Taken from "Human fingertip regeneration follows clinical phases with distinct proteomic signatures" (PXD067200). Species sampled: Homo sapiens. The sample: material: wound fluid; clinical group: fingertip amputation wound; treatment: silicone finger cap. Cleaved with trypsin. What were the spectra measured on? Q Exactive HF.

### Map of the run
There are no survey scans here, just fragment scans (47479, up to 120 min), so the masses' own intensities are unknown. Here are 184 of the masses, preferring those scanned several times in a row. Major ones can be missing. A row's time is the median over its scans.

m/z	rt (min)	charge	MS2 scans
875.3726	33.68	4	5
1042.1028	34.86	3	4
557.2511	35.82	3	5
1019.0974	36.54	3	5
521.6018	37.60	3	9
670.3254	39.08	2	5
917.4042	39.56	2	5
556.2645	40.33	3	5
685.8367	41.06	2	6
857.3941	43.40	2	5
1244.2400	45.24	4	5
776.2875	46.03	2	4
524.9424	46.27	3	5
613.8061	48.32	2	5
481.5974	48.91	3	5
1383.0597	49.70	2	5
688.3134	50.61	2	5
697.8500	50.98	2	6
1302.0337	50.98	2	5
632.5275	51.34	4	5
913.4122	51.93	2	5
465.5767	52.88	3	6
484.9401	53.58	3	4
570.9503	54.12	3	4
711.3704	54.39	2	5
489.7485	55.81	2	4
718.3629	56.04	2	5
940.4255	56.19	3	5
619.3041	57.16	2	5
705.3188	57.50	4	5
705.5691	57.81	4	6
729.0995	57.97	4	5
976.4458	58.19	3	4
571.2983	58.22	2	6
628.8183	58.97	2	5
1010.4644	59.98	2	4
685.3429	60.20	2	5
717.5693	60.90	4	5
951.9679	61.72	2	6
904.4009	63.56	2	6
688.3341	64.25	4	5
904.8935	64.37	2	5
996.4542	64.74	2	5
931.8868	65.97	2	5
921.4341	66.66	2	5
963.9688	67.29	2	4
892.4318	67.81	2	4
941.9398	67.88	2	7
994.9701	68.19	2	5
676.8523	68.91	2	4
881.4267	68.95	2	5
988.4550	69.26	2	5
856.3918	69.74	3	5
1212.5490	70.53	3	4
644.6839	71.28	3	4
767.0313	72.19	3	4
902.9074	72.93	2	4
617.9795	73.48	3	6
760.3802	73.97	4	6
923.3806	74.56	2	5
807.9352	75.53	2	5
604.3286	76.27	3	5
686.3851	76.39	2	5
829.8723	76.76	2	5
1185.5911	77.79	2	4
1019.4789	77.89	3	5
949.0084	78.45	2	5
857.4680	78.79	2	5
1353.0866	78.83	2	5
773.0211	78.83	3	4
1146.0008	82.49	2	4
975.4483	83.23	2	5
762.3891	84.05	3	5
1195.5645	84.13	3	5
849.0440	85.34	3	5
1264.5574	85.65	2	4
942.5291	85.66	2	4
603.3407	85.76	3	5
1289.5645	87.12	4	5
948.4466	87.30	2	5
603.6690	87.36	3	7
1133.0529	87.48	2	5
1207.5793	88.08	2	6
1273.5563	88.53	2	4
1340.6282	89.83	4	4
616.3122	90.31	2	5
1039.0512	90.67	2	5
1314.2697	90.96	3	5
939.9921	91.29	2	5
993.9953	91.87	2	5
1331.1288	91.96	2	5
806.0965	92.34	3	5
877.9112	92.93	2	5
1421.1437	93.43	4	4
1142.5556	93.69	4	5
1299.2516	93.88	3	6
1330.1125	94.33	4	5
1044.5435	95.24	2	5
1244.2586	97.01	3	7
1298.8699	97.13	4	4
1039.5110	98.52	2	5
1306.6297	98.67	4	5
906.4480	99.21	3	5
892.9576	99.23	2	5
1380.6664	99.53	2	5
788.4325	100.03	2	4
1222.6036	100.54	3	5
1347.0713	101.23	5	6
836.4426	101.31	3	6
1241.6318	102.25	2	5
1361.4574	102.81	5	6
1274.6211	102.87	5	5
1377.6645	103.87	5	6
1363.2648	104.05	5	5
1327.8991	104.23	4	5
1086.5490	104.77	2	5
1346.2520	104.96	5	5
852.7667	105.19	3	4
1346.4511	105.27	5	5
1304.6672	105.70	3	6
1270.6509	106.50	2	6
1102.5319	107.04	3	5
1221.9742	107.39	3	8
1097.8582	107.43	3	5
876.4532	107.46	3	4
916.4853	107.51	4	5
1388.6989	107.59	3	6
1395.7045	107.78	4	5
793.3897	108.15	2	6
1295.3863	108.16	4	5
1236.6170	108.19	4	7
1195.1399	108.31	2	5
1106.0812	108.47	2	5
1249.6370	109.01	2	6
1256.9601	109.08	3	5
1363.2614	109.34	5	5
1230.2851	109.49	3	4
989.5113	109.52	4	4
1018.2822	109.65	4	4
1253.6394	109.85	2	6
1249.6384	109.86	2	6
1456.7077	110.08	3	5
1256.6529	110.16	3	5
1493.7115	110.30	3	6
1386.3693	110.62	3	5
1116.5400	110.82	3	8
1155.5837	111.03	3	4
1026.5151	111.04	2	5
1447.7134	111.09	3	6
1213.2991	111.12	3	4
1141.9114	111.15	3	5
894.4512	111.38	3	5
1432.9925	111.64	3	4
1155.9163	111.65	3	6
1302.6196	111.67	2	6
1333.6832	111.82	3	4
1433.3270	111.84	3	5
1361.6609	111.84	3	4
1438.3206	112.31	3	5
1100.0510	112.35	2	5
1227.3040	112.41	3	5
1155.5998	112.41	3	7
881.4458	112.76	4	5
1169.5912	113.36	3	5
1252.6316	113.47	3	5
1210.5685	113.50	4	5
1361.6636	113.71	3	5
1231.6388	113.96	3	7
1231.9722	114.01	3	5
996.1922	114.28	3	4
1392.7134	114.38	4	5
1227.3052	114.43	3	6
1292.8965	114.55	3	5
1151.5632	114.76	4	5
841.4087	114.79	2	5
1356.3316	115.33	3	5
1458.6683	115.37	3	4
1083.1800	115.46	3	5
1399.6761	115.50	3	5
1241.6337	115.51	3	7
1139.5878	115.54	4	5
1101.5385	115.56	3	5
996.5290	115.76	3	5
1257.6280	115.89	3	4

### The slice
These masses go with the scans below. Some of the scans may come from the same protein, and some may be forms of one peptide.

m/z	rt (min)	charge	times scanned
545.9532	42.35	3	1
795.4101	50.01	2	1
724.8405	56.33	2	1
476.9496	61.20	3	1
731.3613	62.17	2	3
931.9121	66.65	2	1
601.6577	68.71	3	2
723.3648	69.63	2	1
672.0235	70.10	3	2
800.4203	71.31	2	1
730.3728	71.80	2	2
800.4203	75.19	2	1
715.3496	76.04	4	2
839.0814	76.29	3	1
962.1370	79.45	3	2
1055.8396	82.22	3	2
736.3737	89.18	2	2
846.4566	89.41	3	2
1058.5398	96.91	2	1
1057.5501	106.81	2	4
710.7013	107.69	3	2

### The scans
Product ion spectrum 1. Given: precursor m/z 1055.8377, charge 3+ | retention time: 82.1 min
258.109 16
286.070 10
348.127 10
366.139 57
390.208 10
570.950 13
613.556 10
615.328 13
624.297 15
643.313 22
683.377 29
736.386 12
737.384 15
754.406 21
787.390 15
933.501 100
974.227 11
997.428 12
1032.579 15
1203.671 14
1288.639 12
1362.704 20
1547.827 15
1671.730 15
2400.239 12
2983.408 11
Assigned peaks:
933.50  y8
1362.70  y12
258.11  b3
624.30  y5
1547.83  y14
737.38  y6
1032.58  y9
Peptide: GEADAM[Oxidation]SLDGGYVYTAGKC[Carbamidomethyl]GLVPVLAENYK via the M+1 peak
Probability: 0.60
Other possibilities: something unlisted 0.40
Source protein: Lactotransferrin (LTF, P02788), if the peptide is right

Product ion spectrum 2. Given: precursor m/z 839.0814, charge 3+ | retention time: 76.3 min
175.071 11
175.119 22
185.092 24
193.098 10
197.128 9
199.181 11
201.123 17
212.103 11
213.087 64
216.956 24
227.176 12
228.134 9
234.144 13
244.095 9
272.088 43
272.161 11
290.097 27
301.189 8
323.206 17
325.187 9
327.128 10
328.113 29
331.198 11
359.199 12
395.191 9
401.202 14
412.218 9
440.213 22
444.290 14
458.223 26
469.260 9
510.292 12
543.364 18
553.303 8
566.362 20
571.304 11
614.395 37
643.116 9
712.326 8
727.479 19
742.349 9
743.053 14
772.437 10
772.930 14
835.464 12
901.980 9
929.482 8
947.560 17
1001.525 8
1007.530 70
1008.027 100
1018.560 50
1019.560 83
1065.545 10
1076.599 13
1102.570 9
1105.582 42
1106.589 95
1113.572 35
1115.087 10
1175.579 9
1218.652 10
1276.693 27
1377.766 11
Assigned peaks:
1008.03  y18^2+ isotope
1007.53  y18^2+
272.09  b3-H2O
614.40  y6
1113.57  y20^2+
328.11  internal-DPD
290.10  b3
175.12  y1
727.48  y7
543.36  y5
947.56  y9
444.29  y4
1076.60  y10
175.07  b2
772.44  y14^2+
327.13  internal-DPN
901.98  y16^2+
Peptide: SSDPDPNC[Carbamidomethyl]VDRPVEGYLAVAVVR
Probability: 0.99
Source protein: Lactotransferrin (LTF, P02788)

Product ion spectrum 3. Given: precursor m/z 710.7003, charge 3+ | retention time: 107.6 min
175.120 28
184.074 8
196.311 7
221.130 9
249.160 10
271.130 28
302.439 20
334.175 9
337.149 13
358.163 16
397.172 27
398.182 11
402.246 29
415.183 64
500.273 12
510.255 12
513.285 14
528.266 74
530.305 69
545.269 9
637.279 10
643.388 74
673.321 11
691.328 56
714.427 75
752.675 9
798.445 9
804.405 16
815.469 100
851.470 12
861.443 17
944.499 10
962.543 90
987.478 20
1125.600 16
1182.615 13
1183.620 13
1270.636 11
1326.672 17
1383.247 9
Assigned peaks:
815.47  y7
962.54  y8
714.43  y6
643.39  y5
528.27  b5
530.31  y4
415.18  b4
691.33  b6
402.25  y3
271.13  b2
175.12  y1
397.17  b4-H2O
987.48  b10-H2O
861.44  b8
1326.67  y12
804.41  b7
1125.60  y9
358.16  b3
513.29  y4-NH3
1183.62  y10 isotope
1182.62  y10
500.27  a5
510.26  b5-H2O
673.32  b6-H2O
798.45  y7-NH3
334.18  internal-GLY
Peptide: [Acetyl]-IDSGLYLGSGYFTAIQNLR
Probability: 0.90
Source protein: Lactotransferrin (LTF, P02788)

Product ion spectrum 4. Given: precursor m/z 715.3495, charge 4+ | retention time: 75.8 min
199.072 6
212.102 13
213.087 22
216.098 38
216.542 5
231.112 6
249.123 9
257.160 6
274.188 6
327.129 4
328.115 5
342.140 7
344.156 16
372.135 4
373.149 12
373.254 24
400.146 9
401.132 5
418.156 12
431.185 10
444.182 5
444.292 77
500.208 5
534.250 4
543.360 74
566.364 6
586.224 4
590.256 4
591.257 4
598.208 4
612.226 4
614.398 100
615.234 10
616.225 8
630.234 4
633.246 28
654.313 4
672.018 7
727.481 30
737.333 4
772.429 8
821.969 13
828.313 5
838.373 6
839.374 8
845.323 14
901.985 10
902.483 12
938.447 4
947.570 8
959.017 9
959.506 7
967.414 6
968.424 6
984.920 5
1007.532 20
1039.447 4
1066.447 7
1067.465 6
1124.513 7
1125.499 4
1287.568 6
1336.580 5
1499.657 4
Relative to scan 2, the neutral mass is about 343.15 Da heavier. The peaks in common include scan 2's y4, y5, y6, y7, y9, y14^2+, y16^2+ and y18^2+. Moved by the same mass: that scan's b3 to 633.25 (b6 here).
Assigned peaks:
614.40  y6
444.29  y4
543.36  y5
216.10  b2
727.48  y7
633.25  b6
373.25  y3
213.09  internal-DP
1007.53  y18^2+
344.16  b3
845.32  b8
821.97  y15^2+
212.10  internal-PN
418.16  internal-QSSD
902.48  y16^2+ isotope
431.19  b4
901.99  y16^2+
615.23  b6-H2O
959.02  y17^2+
947.57  y9
616.23  b6-NH3
772.43  y14^2+
1066.45  b19^2+
672.02  y18^3+
274.19  y2
257.16  y2-NH3
199.07  b2-NH3
328.12  internal-DPD
984.92  b18^2+
500.21  b5-H2O
828.31  b8-NH3
372.14  internal-PNC[Carbamidomethyl]
327.13  b3-NH3
586.22  internal-PNC[Carbamidomethyl]VD
Peptide: SQQSSDPDPNC[Carbamidomethyl]VDRPVEGYLAVAVVR
Probability: 0.99
Source protein: Lactotransferrin (LTF, P02788)

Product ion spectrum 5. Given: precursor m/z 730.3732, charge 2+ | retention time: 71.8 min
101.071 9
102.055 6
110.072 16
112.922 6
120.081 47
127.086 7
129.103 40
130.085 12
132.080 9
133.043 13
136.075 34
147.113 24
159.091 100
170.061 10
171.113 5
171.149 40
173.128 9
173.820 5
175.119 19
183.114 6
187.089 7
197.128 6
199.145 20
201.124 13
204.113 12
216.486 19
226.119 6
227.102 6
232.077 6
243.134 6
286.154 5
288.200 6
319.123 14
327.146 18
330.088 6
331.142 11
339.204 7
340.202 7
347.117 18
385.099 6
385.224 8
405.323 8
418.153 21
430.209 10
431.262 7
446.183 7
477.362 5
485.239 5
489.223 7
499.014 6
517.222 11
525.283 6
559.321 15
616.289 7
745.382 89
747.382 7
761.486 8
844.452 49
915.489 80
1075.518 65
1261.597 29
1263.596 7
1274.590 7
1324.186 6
Assigned peaks:
159.09  imm. W
745.38  y6
915.49  y8
1075.52  y9
844.45  y7
171.15  a2
1261.60  y10
418.15  internal-WC[Carbamidomethyl]A
199.15  b2
175.12  y1
347.12  internal-WC[Carbamidomethyl]
559.32  y4
319.12  internal-WC[Carbamidomethyl]-CO
133.04  imm. C(cam)
331.14  internal-C[Carbamidomethyl]AV
517.22  internal-VWC[Carbamidomethyl]A
101.07  imm. Q
385.22  b3
616.29  b5
446.18  internal-VWC[Carbamidomethyl]
431.26  y3
232.08  internal-C[Carbamidomethyl]A
288.20  y2
102.06  imm. E
286.15  internal-VW
171.11  internal-AV
Peptide: VVWC[Carbamidomethyl]AVGEQE[Methyl]LR
Probability: 0.90
Source protein: Lactotransferrin (LTF, P02788)

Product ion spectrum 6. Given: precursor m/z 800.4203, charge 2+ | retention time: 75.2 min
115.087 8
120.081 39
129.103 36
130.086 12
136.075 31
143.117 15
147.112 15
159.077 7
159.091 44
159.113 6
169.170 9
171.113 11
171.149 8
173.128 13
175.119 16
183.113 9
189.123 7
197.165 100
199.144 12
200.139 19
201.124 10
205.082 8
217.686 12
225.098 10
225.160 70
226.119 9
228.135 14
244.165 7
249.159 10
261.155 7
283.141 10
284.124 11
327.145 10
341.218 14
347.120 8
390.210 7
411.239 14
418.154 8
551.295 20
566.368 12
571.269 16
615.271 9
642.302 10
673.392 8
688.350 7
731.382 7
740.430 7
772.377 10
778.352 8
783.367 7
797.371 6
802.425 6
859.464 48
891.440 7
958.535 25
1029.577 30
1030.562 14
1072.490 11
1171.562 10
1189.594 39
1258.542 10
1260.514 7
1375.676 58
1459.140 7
Assigned peaks:
197.17  a2
225.16  b2
1375.68  y11
859.46  y7
159.09  imm. W
1189.59  y10
129.10  y1-H2O
1029.58  y9
958.54  y8
571.27  b4
143.12  internal-AV-CO
147.11  y1
411.24  b3
228.14  internal-AVG
130.09  y1-NH3
171.11  internal-AV
642.30  b5
673.39  y5
418.15  internal-WC[Carbamidomethyl]A
688.35  y11^2+
Peptide: [Delta:H(2)C(2)]-VVWC[Carbamidomethyl]AVGEQELRK
Probability: 0.85
Other possibilities: something unlisted 0.15
Source protein: Lactotransferrin (LTF, P02788)

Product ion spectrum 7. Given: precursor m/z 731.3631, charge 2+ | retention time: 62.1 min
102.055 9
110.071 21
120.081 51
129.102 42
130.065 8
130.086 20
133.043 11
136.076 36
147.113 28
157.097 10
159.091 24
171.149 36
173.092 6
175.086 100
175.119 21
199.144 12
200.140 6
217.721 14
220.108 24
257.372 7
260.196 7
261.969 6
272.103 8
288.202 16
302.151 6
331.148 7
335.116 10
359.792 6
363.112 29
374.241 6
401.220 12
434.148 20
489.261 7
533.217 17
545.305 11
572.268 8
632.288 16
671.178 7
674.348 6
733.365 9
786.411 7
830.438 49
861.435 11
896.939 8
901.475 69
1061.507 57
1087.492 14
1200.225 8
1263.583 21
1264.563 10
Compared with scan 5, the neutral mass is about 1.98 Da heavier. The peaks in common include that scan's b2, y1 and y2. Shifted by that mass: that scan's y10 to 1263.58.
Assigned peaks:
901.48  y8
1061.51  y9
830.44  y7
171.15  a2
159.09  imm. W
175.12  y1
1263.58  y10
434.15  internal-W[Oxidation]C[Carbamidomethyl]A
533.22  internal-VW[Oxidation]C[Carbamidomethyl]A
288.20  y2
632.29  b5
199.14  b2
401.22  b3
133.04  imm. C(cam)
545.31  y4
102.06  imm. E
674.35  y5
Peptide: VVW[Oxidation]C[Carbamidomethyl]AVGEQELR
Probability: 0.90
Source protein: Lactotransferrin (LTF, P02788)

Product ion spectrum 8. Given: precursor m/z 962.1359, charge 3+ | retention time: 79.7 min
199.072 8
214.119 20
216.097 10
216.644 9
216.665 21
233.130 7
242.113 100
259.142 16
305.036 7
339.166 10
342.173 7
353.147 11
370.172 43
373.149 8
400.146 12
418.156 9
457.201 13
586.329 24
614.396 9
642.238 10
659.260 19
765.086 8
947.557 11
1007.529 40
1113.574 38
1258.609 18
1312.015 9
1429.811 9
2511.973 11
Assigned peaks:
242.11  b2
370.17  b3
1007.53  y18^2+
1113.57  y20^2+
214.12  a2
659.26  b6
457.20  b4
353.15  b3-NH3
947.56  y9
216.10  internal-QS
642.24  b6-NH3
418.16  internal-QSSD
614.40  y6
342.17  a3
Peptide: [Delta:H(2)C(2)]-SQQSSDPDPNC[Carbamidomethyl]VDRPVEGYLAVAVVR
Probability: 0.40
Other possibilities: something unlisted 0.60
Source protein: Lactotransferrin (LTF, P02788), if the peptide is right

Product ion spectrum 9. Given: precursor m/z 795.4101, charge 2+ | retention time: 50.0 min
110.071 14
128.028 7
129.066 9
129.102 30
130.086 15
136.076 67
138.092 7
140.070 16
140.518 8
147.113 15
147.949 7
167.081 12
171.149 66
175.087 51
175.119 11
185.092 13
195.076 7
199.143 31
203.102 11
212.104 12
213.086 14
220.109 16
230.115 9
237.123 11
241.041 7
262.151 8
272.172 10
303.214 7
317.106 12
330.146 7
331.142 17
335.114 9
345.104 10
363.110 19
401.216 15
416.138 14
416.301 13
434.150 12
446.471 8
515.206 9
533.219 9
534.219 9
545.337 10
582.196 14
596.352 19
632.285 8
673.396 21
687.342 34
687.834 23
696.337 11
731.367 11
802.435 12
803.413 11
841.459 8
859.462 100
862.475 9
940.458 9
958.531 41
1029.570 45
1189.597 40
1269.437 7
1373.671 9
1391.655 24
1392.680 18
Compared with scan 7, the neutral mass is about 128.09 Da heavier. Recurring here: scan 7's b2, b3 and b5. Shifted by that mass: scan 7's y1 to 303.21 (y2 here), y2 to 416.30 (y3 here), y4 to 673.40 (y5 here), y5 to 802.44 (y6 here), y7 to 958.53 (y8 here).
Assigned peaks:
859.46  y7
171.15  a2
1029.57  y9
958.53  y8
1189.60  y10
687.34  y11-H2O^2+
199.14  b2
129.10  y1-H2O
1391.66  y11
687.83  y11-NH3^2+
673.40  y5
363.11  internal-W[Oxidation]C[Carbamidomethyl]
331.14  internal-C[Carbamidomethyl]AV
401.22  b3
130.09  y1-NH3
147.11  y1
416.30  y3
434.15  internal-W[Oxidation]C[Carbamidomethyl]A
802.44  y6
696.34  y11^2+
731.37  b6
545.34  y4
335.11  internal-W[Oxidation]C[Carbamidomethyl]-CO
533.22  internal-VW[Oxidation]C[Carbamidomethyl]A
1373.67  y11-H2O
841.46  y7-H2O
632.29  b5
303.21  y2
Peptide: VVW[Oxidation]C[Carbamidomethyl]AVGEQELRK
Probability: 0.90
Source protein: Lactotransferrin (LTF, P02788)

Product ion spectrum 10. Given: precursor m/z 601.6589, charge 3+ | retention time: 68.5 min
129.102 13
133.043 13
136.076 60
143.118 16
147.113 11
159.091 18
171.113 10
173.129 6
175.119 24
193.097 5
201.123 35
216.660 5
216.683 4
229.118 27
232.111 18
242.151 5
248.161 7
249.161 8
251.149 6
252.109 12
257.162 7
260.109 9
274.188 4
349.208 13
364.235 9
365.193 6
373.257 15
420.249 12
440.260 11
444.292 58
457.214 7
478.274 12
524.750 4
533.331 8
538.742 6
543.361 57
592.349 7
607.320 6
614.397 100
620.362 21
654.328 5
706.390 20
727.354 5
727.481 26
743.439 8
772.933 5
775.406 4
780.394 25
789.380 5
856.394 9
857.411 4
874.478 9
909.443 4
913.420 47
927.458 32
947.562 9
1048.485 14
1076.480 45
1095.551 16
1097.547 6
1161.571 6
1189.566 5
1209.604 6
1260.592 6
Relative to scan 2, the neutral mass is about 712.27 Da lighter. Recurring here: scan 2's y1, y4, y5, y6, y7 and y9.
Assigned peaks:
614.40  y6
136.08  imm. Y
444.29  y4
543.36  y5
913.42  b8
1076.48  b9
201.12  internal-VE-CO
229.12  internal-VE
727.48  y7
175.12  y1
232.11  a2
143.12  internal-AV-CO
373.26  y3
1048.49  a9
133.04  a1
171.11  internal-AV
856.39  b7
260.11  b2
947.56  y9
257.16  y2-NH3
457.21  b8^2+
1260.59  b11
538.74  b9^2+
1161.57  a10
242.15  internal-AVA
1189.57  b10
727.35  b6
274.19  y2
Peptide: C[Carbamidomethyl]VDRPVEGYLAVAVVR
Probability: 0.99
Source protein: Lactotransferrin (LTF, P02788)

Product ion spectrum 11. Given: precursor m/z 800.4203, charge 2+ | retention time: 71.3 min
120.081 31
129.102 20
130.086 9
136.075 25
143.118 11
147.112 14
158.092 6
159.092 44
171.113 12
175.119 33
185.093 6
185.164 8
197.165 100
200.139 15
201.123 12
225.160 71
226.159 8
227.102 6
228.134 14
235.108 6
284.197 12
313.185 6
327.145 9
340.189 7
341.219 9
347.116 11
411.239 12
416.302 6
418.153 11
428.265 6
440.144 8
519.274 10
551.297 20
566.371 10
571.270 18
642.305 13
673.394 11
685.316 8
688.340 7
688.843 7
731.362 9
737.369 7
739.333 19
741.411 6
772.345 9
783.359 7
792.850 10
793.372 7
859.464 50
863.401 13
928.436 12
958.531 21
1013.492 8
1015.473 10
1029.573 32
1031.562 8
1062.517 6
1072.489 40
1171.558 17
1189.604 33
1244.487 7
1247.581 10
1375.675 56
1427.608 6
Same precursor as scan 6, but 4 min earlier. Shared peaks include that scan's y1, y5, y7, y8, y9, y10, y11 and y11^2+.
Assigned peaks:
197.17  a2
225.16  b2
1375.68  y11
859.46  y7
159.09  imm. W
1189.60  y10
1029.57  y9
958.53  y8
129.10  y1-H2O
571.27  b4
147.11  y1
228.13  internal-AVG
642.31  b5
411.24  b3
171.11  internal-AV
673.39  y5
418.15  internal-WC[Carbamidomethyl]A
143.12  internal-AV-CO
347.12  internal-WC[Carbamidomethyl]
130.09  y1-NH3
688.84  y11^2+ isotope
688.34  y11^2+
416.30  y3
Peptide: [Delta:H(2)C(2)]-VVWC[Carbamidomethyl]AVGEQELRK
Probability: 0.85
Other possibilities: something unlisted 0.15
Source protein: Lactotransferrin (LTF, P02788)

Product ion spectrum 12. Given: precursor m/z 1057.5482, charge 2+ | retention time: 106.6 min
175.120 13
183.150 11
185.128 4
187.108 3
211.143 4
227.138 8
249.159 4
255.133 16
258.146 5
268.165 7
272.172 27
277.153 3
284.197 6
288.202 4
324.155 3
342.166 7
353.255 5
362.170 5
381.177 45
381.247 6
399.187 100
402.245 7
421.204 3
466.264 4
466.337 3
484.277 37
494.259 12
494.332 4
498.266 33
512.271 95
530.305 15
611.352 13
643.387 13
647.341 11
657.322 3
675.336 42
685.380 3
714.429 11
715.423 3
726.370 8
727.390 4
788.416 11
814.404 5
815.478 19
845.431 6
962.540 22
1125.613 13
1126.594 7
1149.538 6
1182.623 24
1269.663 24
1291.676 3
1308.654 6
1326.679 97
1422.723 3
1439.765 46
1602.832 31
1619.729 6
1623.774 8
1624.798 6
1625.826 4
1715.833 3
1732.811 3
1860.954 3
Against scan 3, the neutral mass is about 16.00 Da lighter. Shared peaks include scan 3's y4, y5, y6, y7, y8, y9, y10 and y12. Moved by the same mass: scan 3's b2 to 255.13, b3 to 342.17, b4 to 399.19, b5 to 512.27, b6 to 675.34.
Assigned peaks:
399.19  b4
1326.68  y12
512.27  b5
1439.77  y13
381.18  b4-H2O
675.34  b6
484.28  a5
1602.83  y14
1269.66  y11
1182.62  y10
962.54  y8
815.48  y7
255.13  b2
530.31  y4
1125.61  y9
175.12  y1
643.39  y5
494.26  b5-H2O
788.42  b7
647.34  a6
714.43  y6
227.14  a2
342.17  b3
402.25  y3
1308.65  y12-H2O
845.43  b8
258.15  internal-SGL
249.16  internal-LY-CO
288.20  y2
185.13  internal-AI
657.32  b6-H2O
277.15  internal-LY
324.16  b3-H2O
1422.72  y13-NH3
Peptide: [Delta:H(2)C(2)]-IDSGLYLGSGYFTAIQNLR
Probability: 0.90
Source protein: Lactotransferrin (LTF, P02788)

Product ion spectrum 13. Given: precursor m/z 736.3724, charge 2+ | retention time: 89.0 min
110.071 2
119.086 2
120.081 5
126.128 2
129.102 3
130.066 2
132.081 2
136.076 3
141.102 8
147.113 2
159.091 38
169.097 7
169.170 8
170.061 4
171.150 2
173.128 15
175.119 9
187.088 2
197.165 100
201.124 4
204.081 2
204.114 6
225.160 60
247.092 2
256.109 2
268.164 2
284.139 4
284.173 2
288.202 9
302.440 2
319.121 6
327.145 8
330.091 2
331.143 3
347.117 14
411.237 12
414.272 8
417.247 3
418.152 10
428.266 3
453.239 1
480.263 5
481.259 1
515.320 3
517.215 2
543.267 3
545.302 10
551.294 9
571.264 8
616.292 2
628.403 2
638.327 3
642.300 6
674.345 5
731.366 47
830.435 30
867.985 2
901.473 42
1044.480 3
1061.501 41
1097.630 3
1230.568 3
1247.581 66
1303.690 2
Relative to scan 6, the neutral mass is about 128.10 Da lighter. Recurring here: that scan's b2, b3, b4 and b5. Shifted by that mass: scan 6's y5 to 545.30 (y4 here), y7 to 731.37 (y6 here), y8 to 830.44 (y7 here), y9 to 901.47 (y8 here), y10 to 1061.50 (y9 here).
Assigned peaks:
197.17  a2
1247.58  y10
225.16  b2
731.37  y6
901.47  y8
1061.50  y9
159.09  imm. W
830.44  y7
347.12  internal-WC[Carbamidomethyl]
411.24  b3
545.30  y4
418.15  internal-WC[Carbamidomethyl]A
175.12  y1
288.20  y2
571.26  b4
642.30  b5
319.12  internal-WC[Carbamidomethyl]-CO
674.35  y5
1044.48  y9-NH3
331.14  internal-C[Carbamidomethyl]AV
417.25  y3
Peptide: [Delta:H(2)C(2)]-VVWC[Carbamidomethyl]AVGEQELR
Probability: 0.85
Other possibilities: something unlisted 0.15
Source protein: Lactotransferrin (LTF, P02788)

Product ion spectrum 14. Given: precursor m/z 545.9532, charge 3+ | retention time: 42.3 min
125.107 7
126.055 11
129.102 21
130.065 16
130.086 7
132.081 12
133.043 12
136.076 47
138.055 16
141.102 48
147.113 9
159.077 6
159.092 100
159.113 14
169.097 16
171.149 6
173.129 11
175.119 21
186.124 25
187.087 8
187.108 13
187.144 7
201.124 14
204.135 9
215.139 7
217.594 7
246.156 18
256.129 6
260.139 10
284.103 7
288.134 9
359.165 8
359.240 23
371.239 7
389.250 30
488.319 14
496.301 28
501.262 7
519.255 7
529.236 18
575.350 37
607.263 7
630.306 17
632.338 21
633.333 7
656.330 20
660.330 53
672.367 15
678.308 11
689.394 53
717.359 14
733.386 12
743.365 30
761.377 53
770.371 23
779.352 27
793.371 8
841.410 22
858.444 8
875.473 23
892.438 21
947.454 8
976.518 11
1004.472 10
Assigned peaks:
159.09  imm. W
761.38  b7
660.33  b6
689.39  y6
575.35  y5
743.37  b7-H2O
389.25  y3
186.12  y2-H2O
875.47  y7
632.34  a6
129.10  y1-H2O
529.24  b5-H2O
672.37  y6-NH3
488.32  y4
201.12  internal-SL
187.11  y2-NH3
733.39  a7
173.13  internal-SL-CO
976.52  y8
260.14  internal-TW-CO
147.11  y1
288.13  internal-TW
204.14  y2
359.17  b3
858.44  y7-NH3
947.45  b8
371.24  y3-H2O
187.14  internal-LT-CO
215.14  internal-LT
130.09  y1-NH3
Peptide: RSDTSLTWNSVK[Carbamidomethyl]GK
Probability: 0.90
Source protein: Lactotransferrin (LTF, P02788)

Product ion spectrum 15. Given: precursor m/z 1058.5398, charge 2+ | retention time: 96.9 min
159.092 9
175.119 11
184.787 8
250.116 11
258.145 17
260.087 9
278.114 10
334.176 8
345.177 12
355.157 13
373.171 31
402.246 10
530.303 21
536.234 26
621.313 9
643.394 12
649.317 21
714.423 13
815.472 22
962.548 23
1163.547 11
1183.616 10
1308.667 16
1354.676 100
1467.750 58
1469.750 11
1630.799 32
Relative to scan 12, this peptide measures about 1.98 Da heavier. The peaks in common include scan 12's y1, y3, y4, y5, y6, y7 and y8.
Assigned peaks:
1354.68  y12
1467.75  y13
373.17  b4
962.55  y8
815.47  y7
530.30  y4
649.32  b6
258.15  internal-SGL
355.16  b4-H2O
714.42  y6
345.18  a4
643.39  y5
175.12  y1
402.25  y3
260.09  internal-DSG
334.18  internal-GLY
Peptide: IDSGLYLGS[Formyl]GYFTAIQNLR
Probability: 0.85
Other possibilities: something unlisted 0.15
Source protein: Lactotransferrin (LTF, P02788)

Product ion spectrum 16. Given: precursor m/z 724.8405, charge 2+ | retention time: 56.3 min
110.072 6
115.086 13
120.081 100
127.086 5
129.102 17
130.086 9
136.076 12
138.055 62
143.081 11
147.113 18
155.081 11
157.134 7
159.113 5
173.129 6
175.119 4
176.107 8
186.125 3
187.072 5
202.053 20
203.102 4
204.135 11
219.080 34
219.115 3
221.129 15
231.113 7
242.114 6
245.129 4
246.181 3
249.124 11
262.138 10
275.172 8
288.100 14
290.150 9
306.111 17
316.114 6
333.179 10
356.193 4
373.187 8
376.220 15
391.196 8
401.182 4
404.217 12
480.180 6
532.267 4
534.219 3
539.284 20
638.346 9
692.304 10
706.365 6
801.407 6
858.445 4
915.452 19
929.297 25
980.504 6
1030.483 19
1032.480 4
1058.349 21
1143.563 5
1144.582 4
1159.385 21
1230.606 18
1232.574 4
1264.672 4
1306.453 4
Assigned peaks:
219.08  b2
539.28  y5
915.45  y9
1030.48  y10
1230.61  y12
147.11  y1
306.11  b3
129.10  y1-H2O
376.22  y4
288.10  b3-H2O
136.08  imm. Y
204.14  y2
155.08  b2-CH4SO
638.35  y6
130.09  y1-NH3
275.17  y3
242.11  b3-CH4SO
801.41  y7
1143.56  y11
401.18  b4-H2O
858.45  y8
186.13  y2-H2O
534.22  b5
Peptide: AM[Oxidation]SLDGGYVYTAGK
Probability: 0.99
Source protein: Lactotransferrin (LTF, P02788)

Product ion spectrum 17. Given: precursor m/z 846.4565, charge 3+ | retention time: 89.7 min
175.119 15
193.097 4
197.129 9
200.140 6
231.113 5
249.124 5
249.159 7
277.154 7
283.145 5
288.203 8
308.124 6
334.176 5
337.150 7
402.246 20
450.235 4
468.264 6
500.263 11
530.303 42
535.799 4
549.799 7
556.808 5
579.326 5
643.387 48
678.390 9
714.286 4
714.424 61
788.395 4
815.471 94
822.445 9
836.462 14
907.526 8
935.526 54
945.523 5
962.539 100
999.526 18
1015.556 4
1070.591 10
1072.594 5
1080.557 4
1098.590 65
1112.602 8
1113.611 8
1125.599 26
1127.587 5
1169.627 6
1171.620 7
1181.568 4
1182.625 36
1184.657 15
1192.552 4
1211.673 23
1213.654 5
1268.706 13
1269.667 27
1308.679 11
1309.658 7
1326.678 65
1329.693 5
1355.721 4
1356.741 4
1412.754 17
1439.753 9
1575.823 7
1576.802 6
Relative to scan 3, this peptide measures about 407.27 Da heavier. Recurring here: that scan's y4, y5, y6, y7, y8, y9, y10 and y12. Moved by the same mass: that scan's b2 to 678.39 (b6 here), b4 to 822.45 (b8 here), b5 to 935.53 (b9 here), b6 to 1098.59 (b10 here), b7 to 1211.67 (b11 here).
Assigned peaks:
962.54  y8
815.47  y7
1098.59  b10
1326.68  y12
714.42  y6
935.53  b9
643.39  y5
530.30  y4
1182.63  y10
1269.67  y11
1125.60  y9
1211.67  b11
402.25  y3
1412.75  b14
175.12  y1
1268.71  b12
1308.68  y12-H2O
1070.59  a10
197.13  b2
1439.75  y13
678.39  b6
822.45  b8
288.20  y2
277.15  internal-LY
249.16  internal-LY-CO
549.80  b10^2+
1575.82  b15
1309.66  y12-NH3
468.26  b9^2+
308.12  internal-SGY
249.12  internal-FT
579.33  internal-PPRID
334.18  internal-GLY
231.11  internal-FT-H2O
945.52  y8-NH3
1355.72  b13
Peptide: VPPRIDSGLYLGSGYFTAIQNLR
Probability: 0.99
Source protein: Lactotransferrin (LTF, P02788)

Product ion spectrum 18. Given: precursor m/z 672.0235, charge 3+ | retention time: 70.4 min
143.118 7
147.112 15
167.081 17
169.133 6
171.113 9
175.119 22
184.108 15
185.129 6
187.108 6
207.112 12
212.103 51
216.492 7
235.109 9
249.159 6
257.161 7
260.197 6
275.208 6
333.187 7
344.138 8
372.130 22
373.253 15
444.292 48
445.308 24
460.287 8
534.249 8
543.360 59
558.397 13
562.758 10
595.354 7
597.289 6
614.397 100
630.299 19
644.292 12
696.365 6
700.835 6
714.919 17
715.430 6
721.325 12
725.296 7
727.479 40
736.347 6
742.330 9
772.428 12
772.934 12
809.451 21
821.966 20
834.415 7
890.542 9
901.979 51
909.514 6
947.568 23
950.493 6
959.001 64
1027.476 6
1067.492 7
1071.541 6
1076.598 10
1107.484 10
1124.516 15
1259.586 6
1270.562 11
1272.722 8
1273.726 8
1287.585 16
Compared with scan 10, the neutral mass is about 211.09 Da heavier. The peaks in common include that scan's y1, y3, y4, y5, y6, y7 and y9. Shifted by that mass, divided by the ion's charge: that scan's b7 to 1067.49 (b9 here), b8 to 1124.52 (b10 here), b8^2+ to 562.76 (b10^2+ here), b9 to 1287.59 (b11 here), b9^2+ to 644.29 (b11^2+ here).
Assigned peaks:
614.40  y6
959.00  y17^2+
543.36  y5
901.98  y16^2+
212.10  b2
444.29  y4
727.48  y7
947.57  y9
175.12  y1
372.13  b3
821.97  y15^2+
714.92  y13^2+
1287.59  b11
184.11  a2
1124.52  b10
373.25  y3
772.93  y14^2+ isotope
772.43  y14^2+
644.29  b11^2+
1270.56  b11-NH3
1107.48  b10-NH3
1076.60  y10
562.76  b10^2+
742.33  b6
171.11  internal-AV
890.54  y8
344.14  a3
1273.73  y12 isotope
1272.72  y12
534.25  b9^2+
725.30  b6-NH3
1067.49  b9
143.12  internal-AV-CO
257.16  y2-NH3
185.13  internal-LA
950.49  y17-NH3^2+
700.84  b12^2+
1259.59  a11
736.35  b13^2+
Peptide: PNC[Carbamidomethyl]VDRPVEGYLAVAVVR
Probability: 0.99
Source protein: Lactotransferrin (LTF, P02788)

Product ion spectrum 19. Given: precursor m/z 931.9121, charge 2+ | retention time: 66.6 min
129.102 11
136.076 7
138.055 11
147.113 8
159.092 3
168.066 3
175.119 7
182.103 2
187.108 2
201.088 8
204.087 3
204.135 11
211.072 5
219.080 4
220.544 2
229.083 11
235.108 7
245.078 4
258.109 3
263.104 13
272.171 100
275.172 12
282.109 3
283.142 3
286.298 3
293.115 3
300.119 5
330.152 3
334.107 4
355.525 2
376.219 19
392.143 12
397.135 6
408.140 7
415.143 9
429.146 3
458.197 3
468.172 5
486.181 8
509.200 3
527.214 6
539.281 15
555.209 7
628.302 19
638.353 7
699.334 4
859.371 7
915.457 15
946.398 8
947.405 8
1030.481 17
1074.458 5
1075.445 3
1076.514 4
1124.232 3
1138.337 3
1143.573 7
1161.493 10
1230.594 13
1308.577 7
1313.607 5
Relative to scan 16, the neutral mass is about 414.14 Da heavier. Shared peaks include scan 16's y3, y4, y5, y6, y9, y10, y11 and y12.
Assigned peaks:
376.22  y4
1030.48  y10
539.28  y5
915.46  y9
1230.59  y12
275.17  y3
129.10  y1-H2O
229.08  b2
204.14  y2
415.14  b4
486.18  b5
147.11  y1
201.09  a2
1143.57  y11
136.08  imm. Y
638.35  y6
397.14  b4-H2O
211.07  b2-H2O
468.17  b5-H2O
300.12  b3
334.11  internal-DAM[Oxidation]
282.11  b3-H2O
258.11  internal-ADA
187.11  y2-NH3
Peptide: [Acetyl]-GEADAM[Oxidation]SLDGGYVYTAGK
Probability: 0.65
Other possibilities: something unlisted 0.35
Source protein: Lactotransferrin (LTF, P02788), if the peptide is right

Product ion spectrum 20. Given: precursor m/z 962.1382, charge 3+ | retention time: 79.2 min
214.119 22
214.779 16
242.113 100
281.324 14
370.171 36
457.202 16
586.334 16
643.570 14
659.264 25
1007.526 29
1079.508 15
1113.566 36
Assigned peaks:
242.11  b2
1113.57  y20^2+
370.17  b3
1007.53  y18^2+
659.26  b6
214.12  a2
457.20  b4
Peptide: [Delta:H(2)C(2)]-SQQSSDPDPNC[Carbamidomethyl]VDRPVEGYLAVAVVR
Probability: 0.40
Other possibilities: something unlisted 0.60
Source protein: Lactotransferrin (LTF, P02788), if the peptide is right

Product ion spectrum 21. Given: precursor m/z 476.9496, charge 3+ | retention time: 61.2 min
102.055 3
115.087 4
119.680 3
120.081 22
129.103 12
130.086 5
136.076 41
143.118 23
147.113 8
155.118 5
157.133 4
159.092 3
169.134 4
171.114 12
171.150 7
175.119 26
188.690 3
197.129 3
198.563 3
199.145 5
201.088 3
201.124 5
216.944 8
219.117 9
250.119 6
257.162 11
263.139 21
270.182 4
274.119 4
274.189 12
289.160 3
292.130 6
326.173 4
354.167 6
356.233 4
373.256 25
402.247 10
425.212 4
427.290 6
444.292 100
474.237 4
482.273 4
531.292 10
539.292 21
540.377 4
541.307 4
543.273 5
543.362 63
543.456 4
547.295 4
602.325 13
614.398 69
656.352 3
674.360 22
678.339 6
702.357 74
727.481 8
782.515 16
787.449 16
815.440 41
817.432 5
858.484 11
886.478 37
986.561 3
Relative to scan 10, the neutral mass is about 374.13 Da lighter. The peaks in common include that scan's y1, y2, y3, y4, y5, y6 and y7. Moved by the same mass: that scan's b7 to 482.27 (b4 here), b8 to 539.29 (b5 here), b9 to 702.36 (b6 here), b10 to 815.44 (b7 here), b11 to 886.48 (b8 here).
Assigned peaks:
444.29  y4
702.36  b6
614.40  y6
543.36  y5
136.08  imm. Y
815.44  b7
886.48  b8
175.12  y1
373.26  y3
143.12  internal-AV-CO
674.36  a6
539.29  b5
787.45  a7
171.11  internal-AV
274.19  y2
257.16  y2-NH3
858.48  a8
727.48  y7
171.15  internal-VV-CO
199.15  internal-VV
326.17  internal-PVE
270.18  internal-VAV
169.13  internal-PV-CO
482.27  b4
356.23  y3-NH3
197.13  internal-PV
102.06  imm. E
Peptide: RPVEGYLAVAVVR
Probability: 0.99
Source protein: Lactotransferrin (LTF, P02788)

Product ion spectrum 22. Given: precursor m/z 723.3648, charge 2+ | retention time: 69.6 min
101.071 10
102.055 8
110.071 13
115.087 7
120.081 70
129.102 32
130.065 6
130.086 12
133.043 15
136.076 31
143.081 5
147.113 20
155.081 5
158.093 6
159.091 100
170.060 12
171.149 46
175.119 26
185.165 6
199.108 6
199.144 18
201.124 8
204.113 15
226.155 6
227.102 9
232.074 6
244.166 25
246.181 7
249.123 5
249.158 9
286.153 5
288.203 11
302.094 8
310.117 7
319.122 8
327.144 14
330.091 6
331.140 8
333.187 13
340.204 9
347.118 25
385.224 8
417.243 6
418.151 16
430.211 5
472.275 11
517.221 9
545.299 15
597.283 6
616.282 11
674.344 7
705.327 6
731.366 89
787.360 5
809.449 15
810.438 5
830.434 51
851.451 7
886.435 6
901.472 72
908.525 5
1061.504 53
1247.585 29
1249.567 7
Relative to scan 5, the neutral mass is about 14.02 Da lighter. The peaks in common include that scan's b2, b3, b5, y1 and y2. Shifted by that mass: scan 5's y3 to 417.24, y4 to 545.30, y6 to 731.37, y7 to 830.43, y8 to 901.47.
Assigned peaks:
159.09  imm. W
731.37  y6
901.47  y8
1061.50  y9
830.43  y7
171.15  a2
1247.59  y10
175.12  y1
347.12  internal-WC[Carbamidomethyl]
199.14  b2
418.15  internal-WC[Carbamidomethyl]A
133.04  imm. C(cam)
545.30  y4
288.20  y2
616.28  b5
101.07  imm. Q
517.22  internal-VWC[Carbamidomethyl]A
319.12  internal-WC[Carbamidomethyl]-CO
331.14  internal-C[Carbamidomethyl]AV
102.06  imm. E
385.22  b3
674.34  y5
158.09  y1-NH3
417.24  y3
232.07  internal-C[Carbamidomethyl]A
286.15  internal-VW
Peptide: VVWC[Carbamidomethyl]AVGEQELR
Probability: 0.99
Source protein: Lactotransferrin (LTF, P02788)

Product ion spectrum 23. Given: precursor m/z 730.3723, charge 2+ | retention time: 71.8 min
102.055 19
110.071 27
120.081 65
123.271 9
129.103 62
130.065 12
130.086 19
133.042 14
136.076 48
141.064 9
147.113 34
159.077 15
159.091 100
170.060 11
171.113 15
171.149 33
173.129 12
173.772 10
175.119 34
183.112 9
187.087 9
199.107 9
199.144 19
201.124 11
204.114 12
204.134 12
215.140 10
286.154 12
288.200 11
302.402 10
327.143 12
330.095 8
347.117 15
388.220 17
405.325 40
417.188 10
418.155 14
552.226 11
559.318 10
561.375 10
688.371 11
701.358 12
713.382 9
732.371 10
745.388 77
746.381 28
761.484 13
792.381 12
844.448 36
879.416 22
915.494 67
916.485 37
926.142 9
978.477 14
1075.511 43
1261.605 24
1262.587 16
Same precursor as scan 5 and at about the same time. Shared peaks include scan 5's y1, y2, y4, y6, y7, y8, y9 and y10.
Assigned peaks:
159.09  imm. W
745.39  y6
915.49  y8
1075.51  y9
844.45  y7
175.12  y1
171.15  a2
1261.61  y10
199.14  b2
102.06  imm. E
418.16  internal-WC[Carbamidomethyl]A
133.04  imm. C(cam)
288.20  y2
688.37  y5
559.32  y4
Peptide: VVWC[Carbamidomethyl]AVGEQE[Methyl]LR
Probability: 0.85
Other possibilities: something unlisted 0.15
Source protein: Lactotransferrin (LTF, P02788)

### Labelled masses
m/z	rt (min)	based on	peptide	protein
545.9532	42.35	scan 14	RSDTSLTWNSVK[Carbamidomethyl]GK	LTF
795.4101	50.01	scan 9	VVW[Oxidation]C[Carbamidomethyl]AVGEQELRK	LTF
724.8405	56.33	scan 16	AM[Oxidation]SLDGGYVYTAGK	LTF
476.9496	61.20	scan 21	RPVEGYLAVAVVR	LTF
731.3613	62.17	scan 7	VVW[Oxidation]C[Carbamidomethyl]AVGEQELR	LTF
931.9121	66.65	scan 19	[Acetyl]-GEADAM[Oxidation]SLDGGYVYTAGK (uncertain)	LTF, if the peptide is right
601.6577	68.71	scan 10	C[Carbamidomethyl]VDRPVEGYLAVAVVR	LTF
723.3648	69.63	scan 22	VVWC[Carbamidomethyl]AVGEQELR	LTF
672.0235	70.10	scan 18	PNC[Carbamidomethyl]VDRPVEGYLAVAVVR	LTF
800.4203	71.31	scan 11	[Delta:H(2)C(2)]-VVWC[Carbamidomethyl]AVGEQELRK	LTF
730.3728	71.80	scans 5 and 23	VVWC[Carbamidomethyl]AVGEQE[Methyl]LR	LTF
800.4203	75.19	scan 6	[Delta:H(2)C(2)]-VVWC[Carbamidomethyl]AVGEQELRK	LTF
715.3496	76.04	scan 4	SQQSSDPDPNC[Carbamidomethyl]VDRPVEGYLAVAVVR	LTF
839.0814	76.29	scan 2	SSDPDPNC[Carbamidomethyl]VDRPVEGYLAVAVVR	LTF
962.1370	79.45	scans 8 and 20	[Delta:H(2)C(2)]-SQQSSDPDPNC[Carbamidomethyl]VDRPVEGYLAVAVVR (only a guess)	LTF, if the peptide is right
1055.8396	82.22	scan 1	GEADAM[Oxidation]SLDGGYVYTAGKC[Carbamidomethyl]GLVPVLAENYK via the M+1 peak (uncertain)	LTF, if the peptide is right
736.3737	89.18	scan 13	[Delta:H(2)C(2)]-VVWC[Carbamidomethyl]AVGEQELR	LTF
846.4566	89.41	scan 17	VPPRIDSGLYLGSGYFTAIQNLR	LTF
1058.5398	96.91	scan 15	IDSGLYLGS[Formyl]GYFTAIQNLR	LTF
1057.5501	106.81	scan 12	[Delta:H(2)C(2)]-IDSGLYLGSGYFTAIQNLR	LTF
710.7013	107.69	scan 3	[Acetyl]-IDSGLYLGSGYFTAIQNLR	LTF

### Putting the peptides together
- Scans 2, 3, 4, 5, 6, 7, 9, 10, 11, 12, 13, 14, 15, 16, 17, 18, 21, 22 and 23: 11 peptides of Lactotransferrin (LTF, P02788). These scans cover residues 329-351, 364-376, 410-423 and 436-475 of its 710 residues. Scans 1, 8, 19 and 20 may belong here too.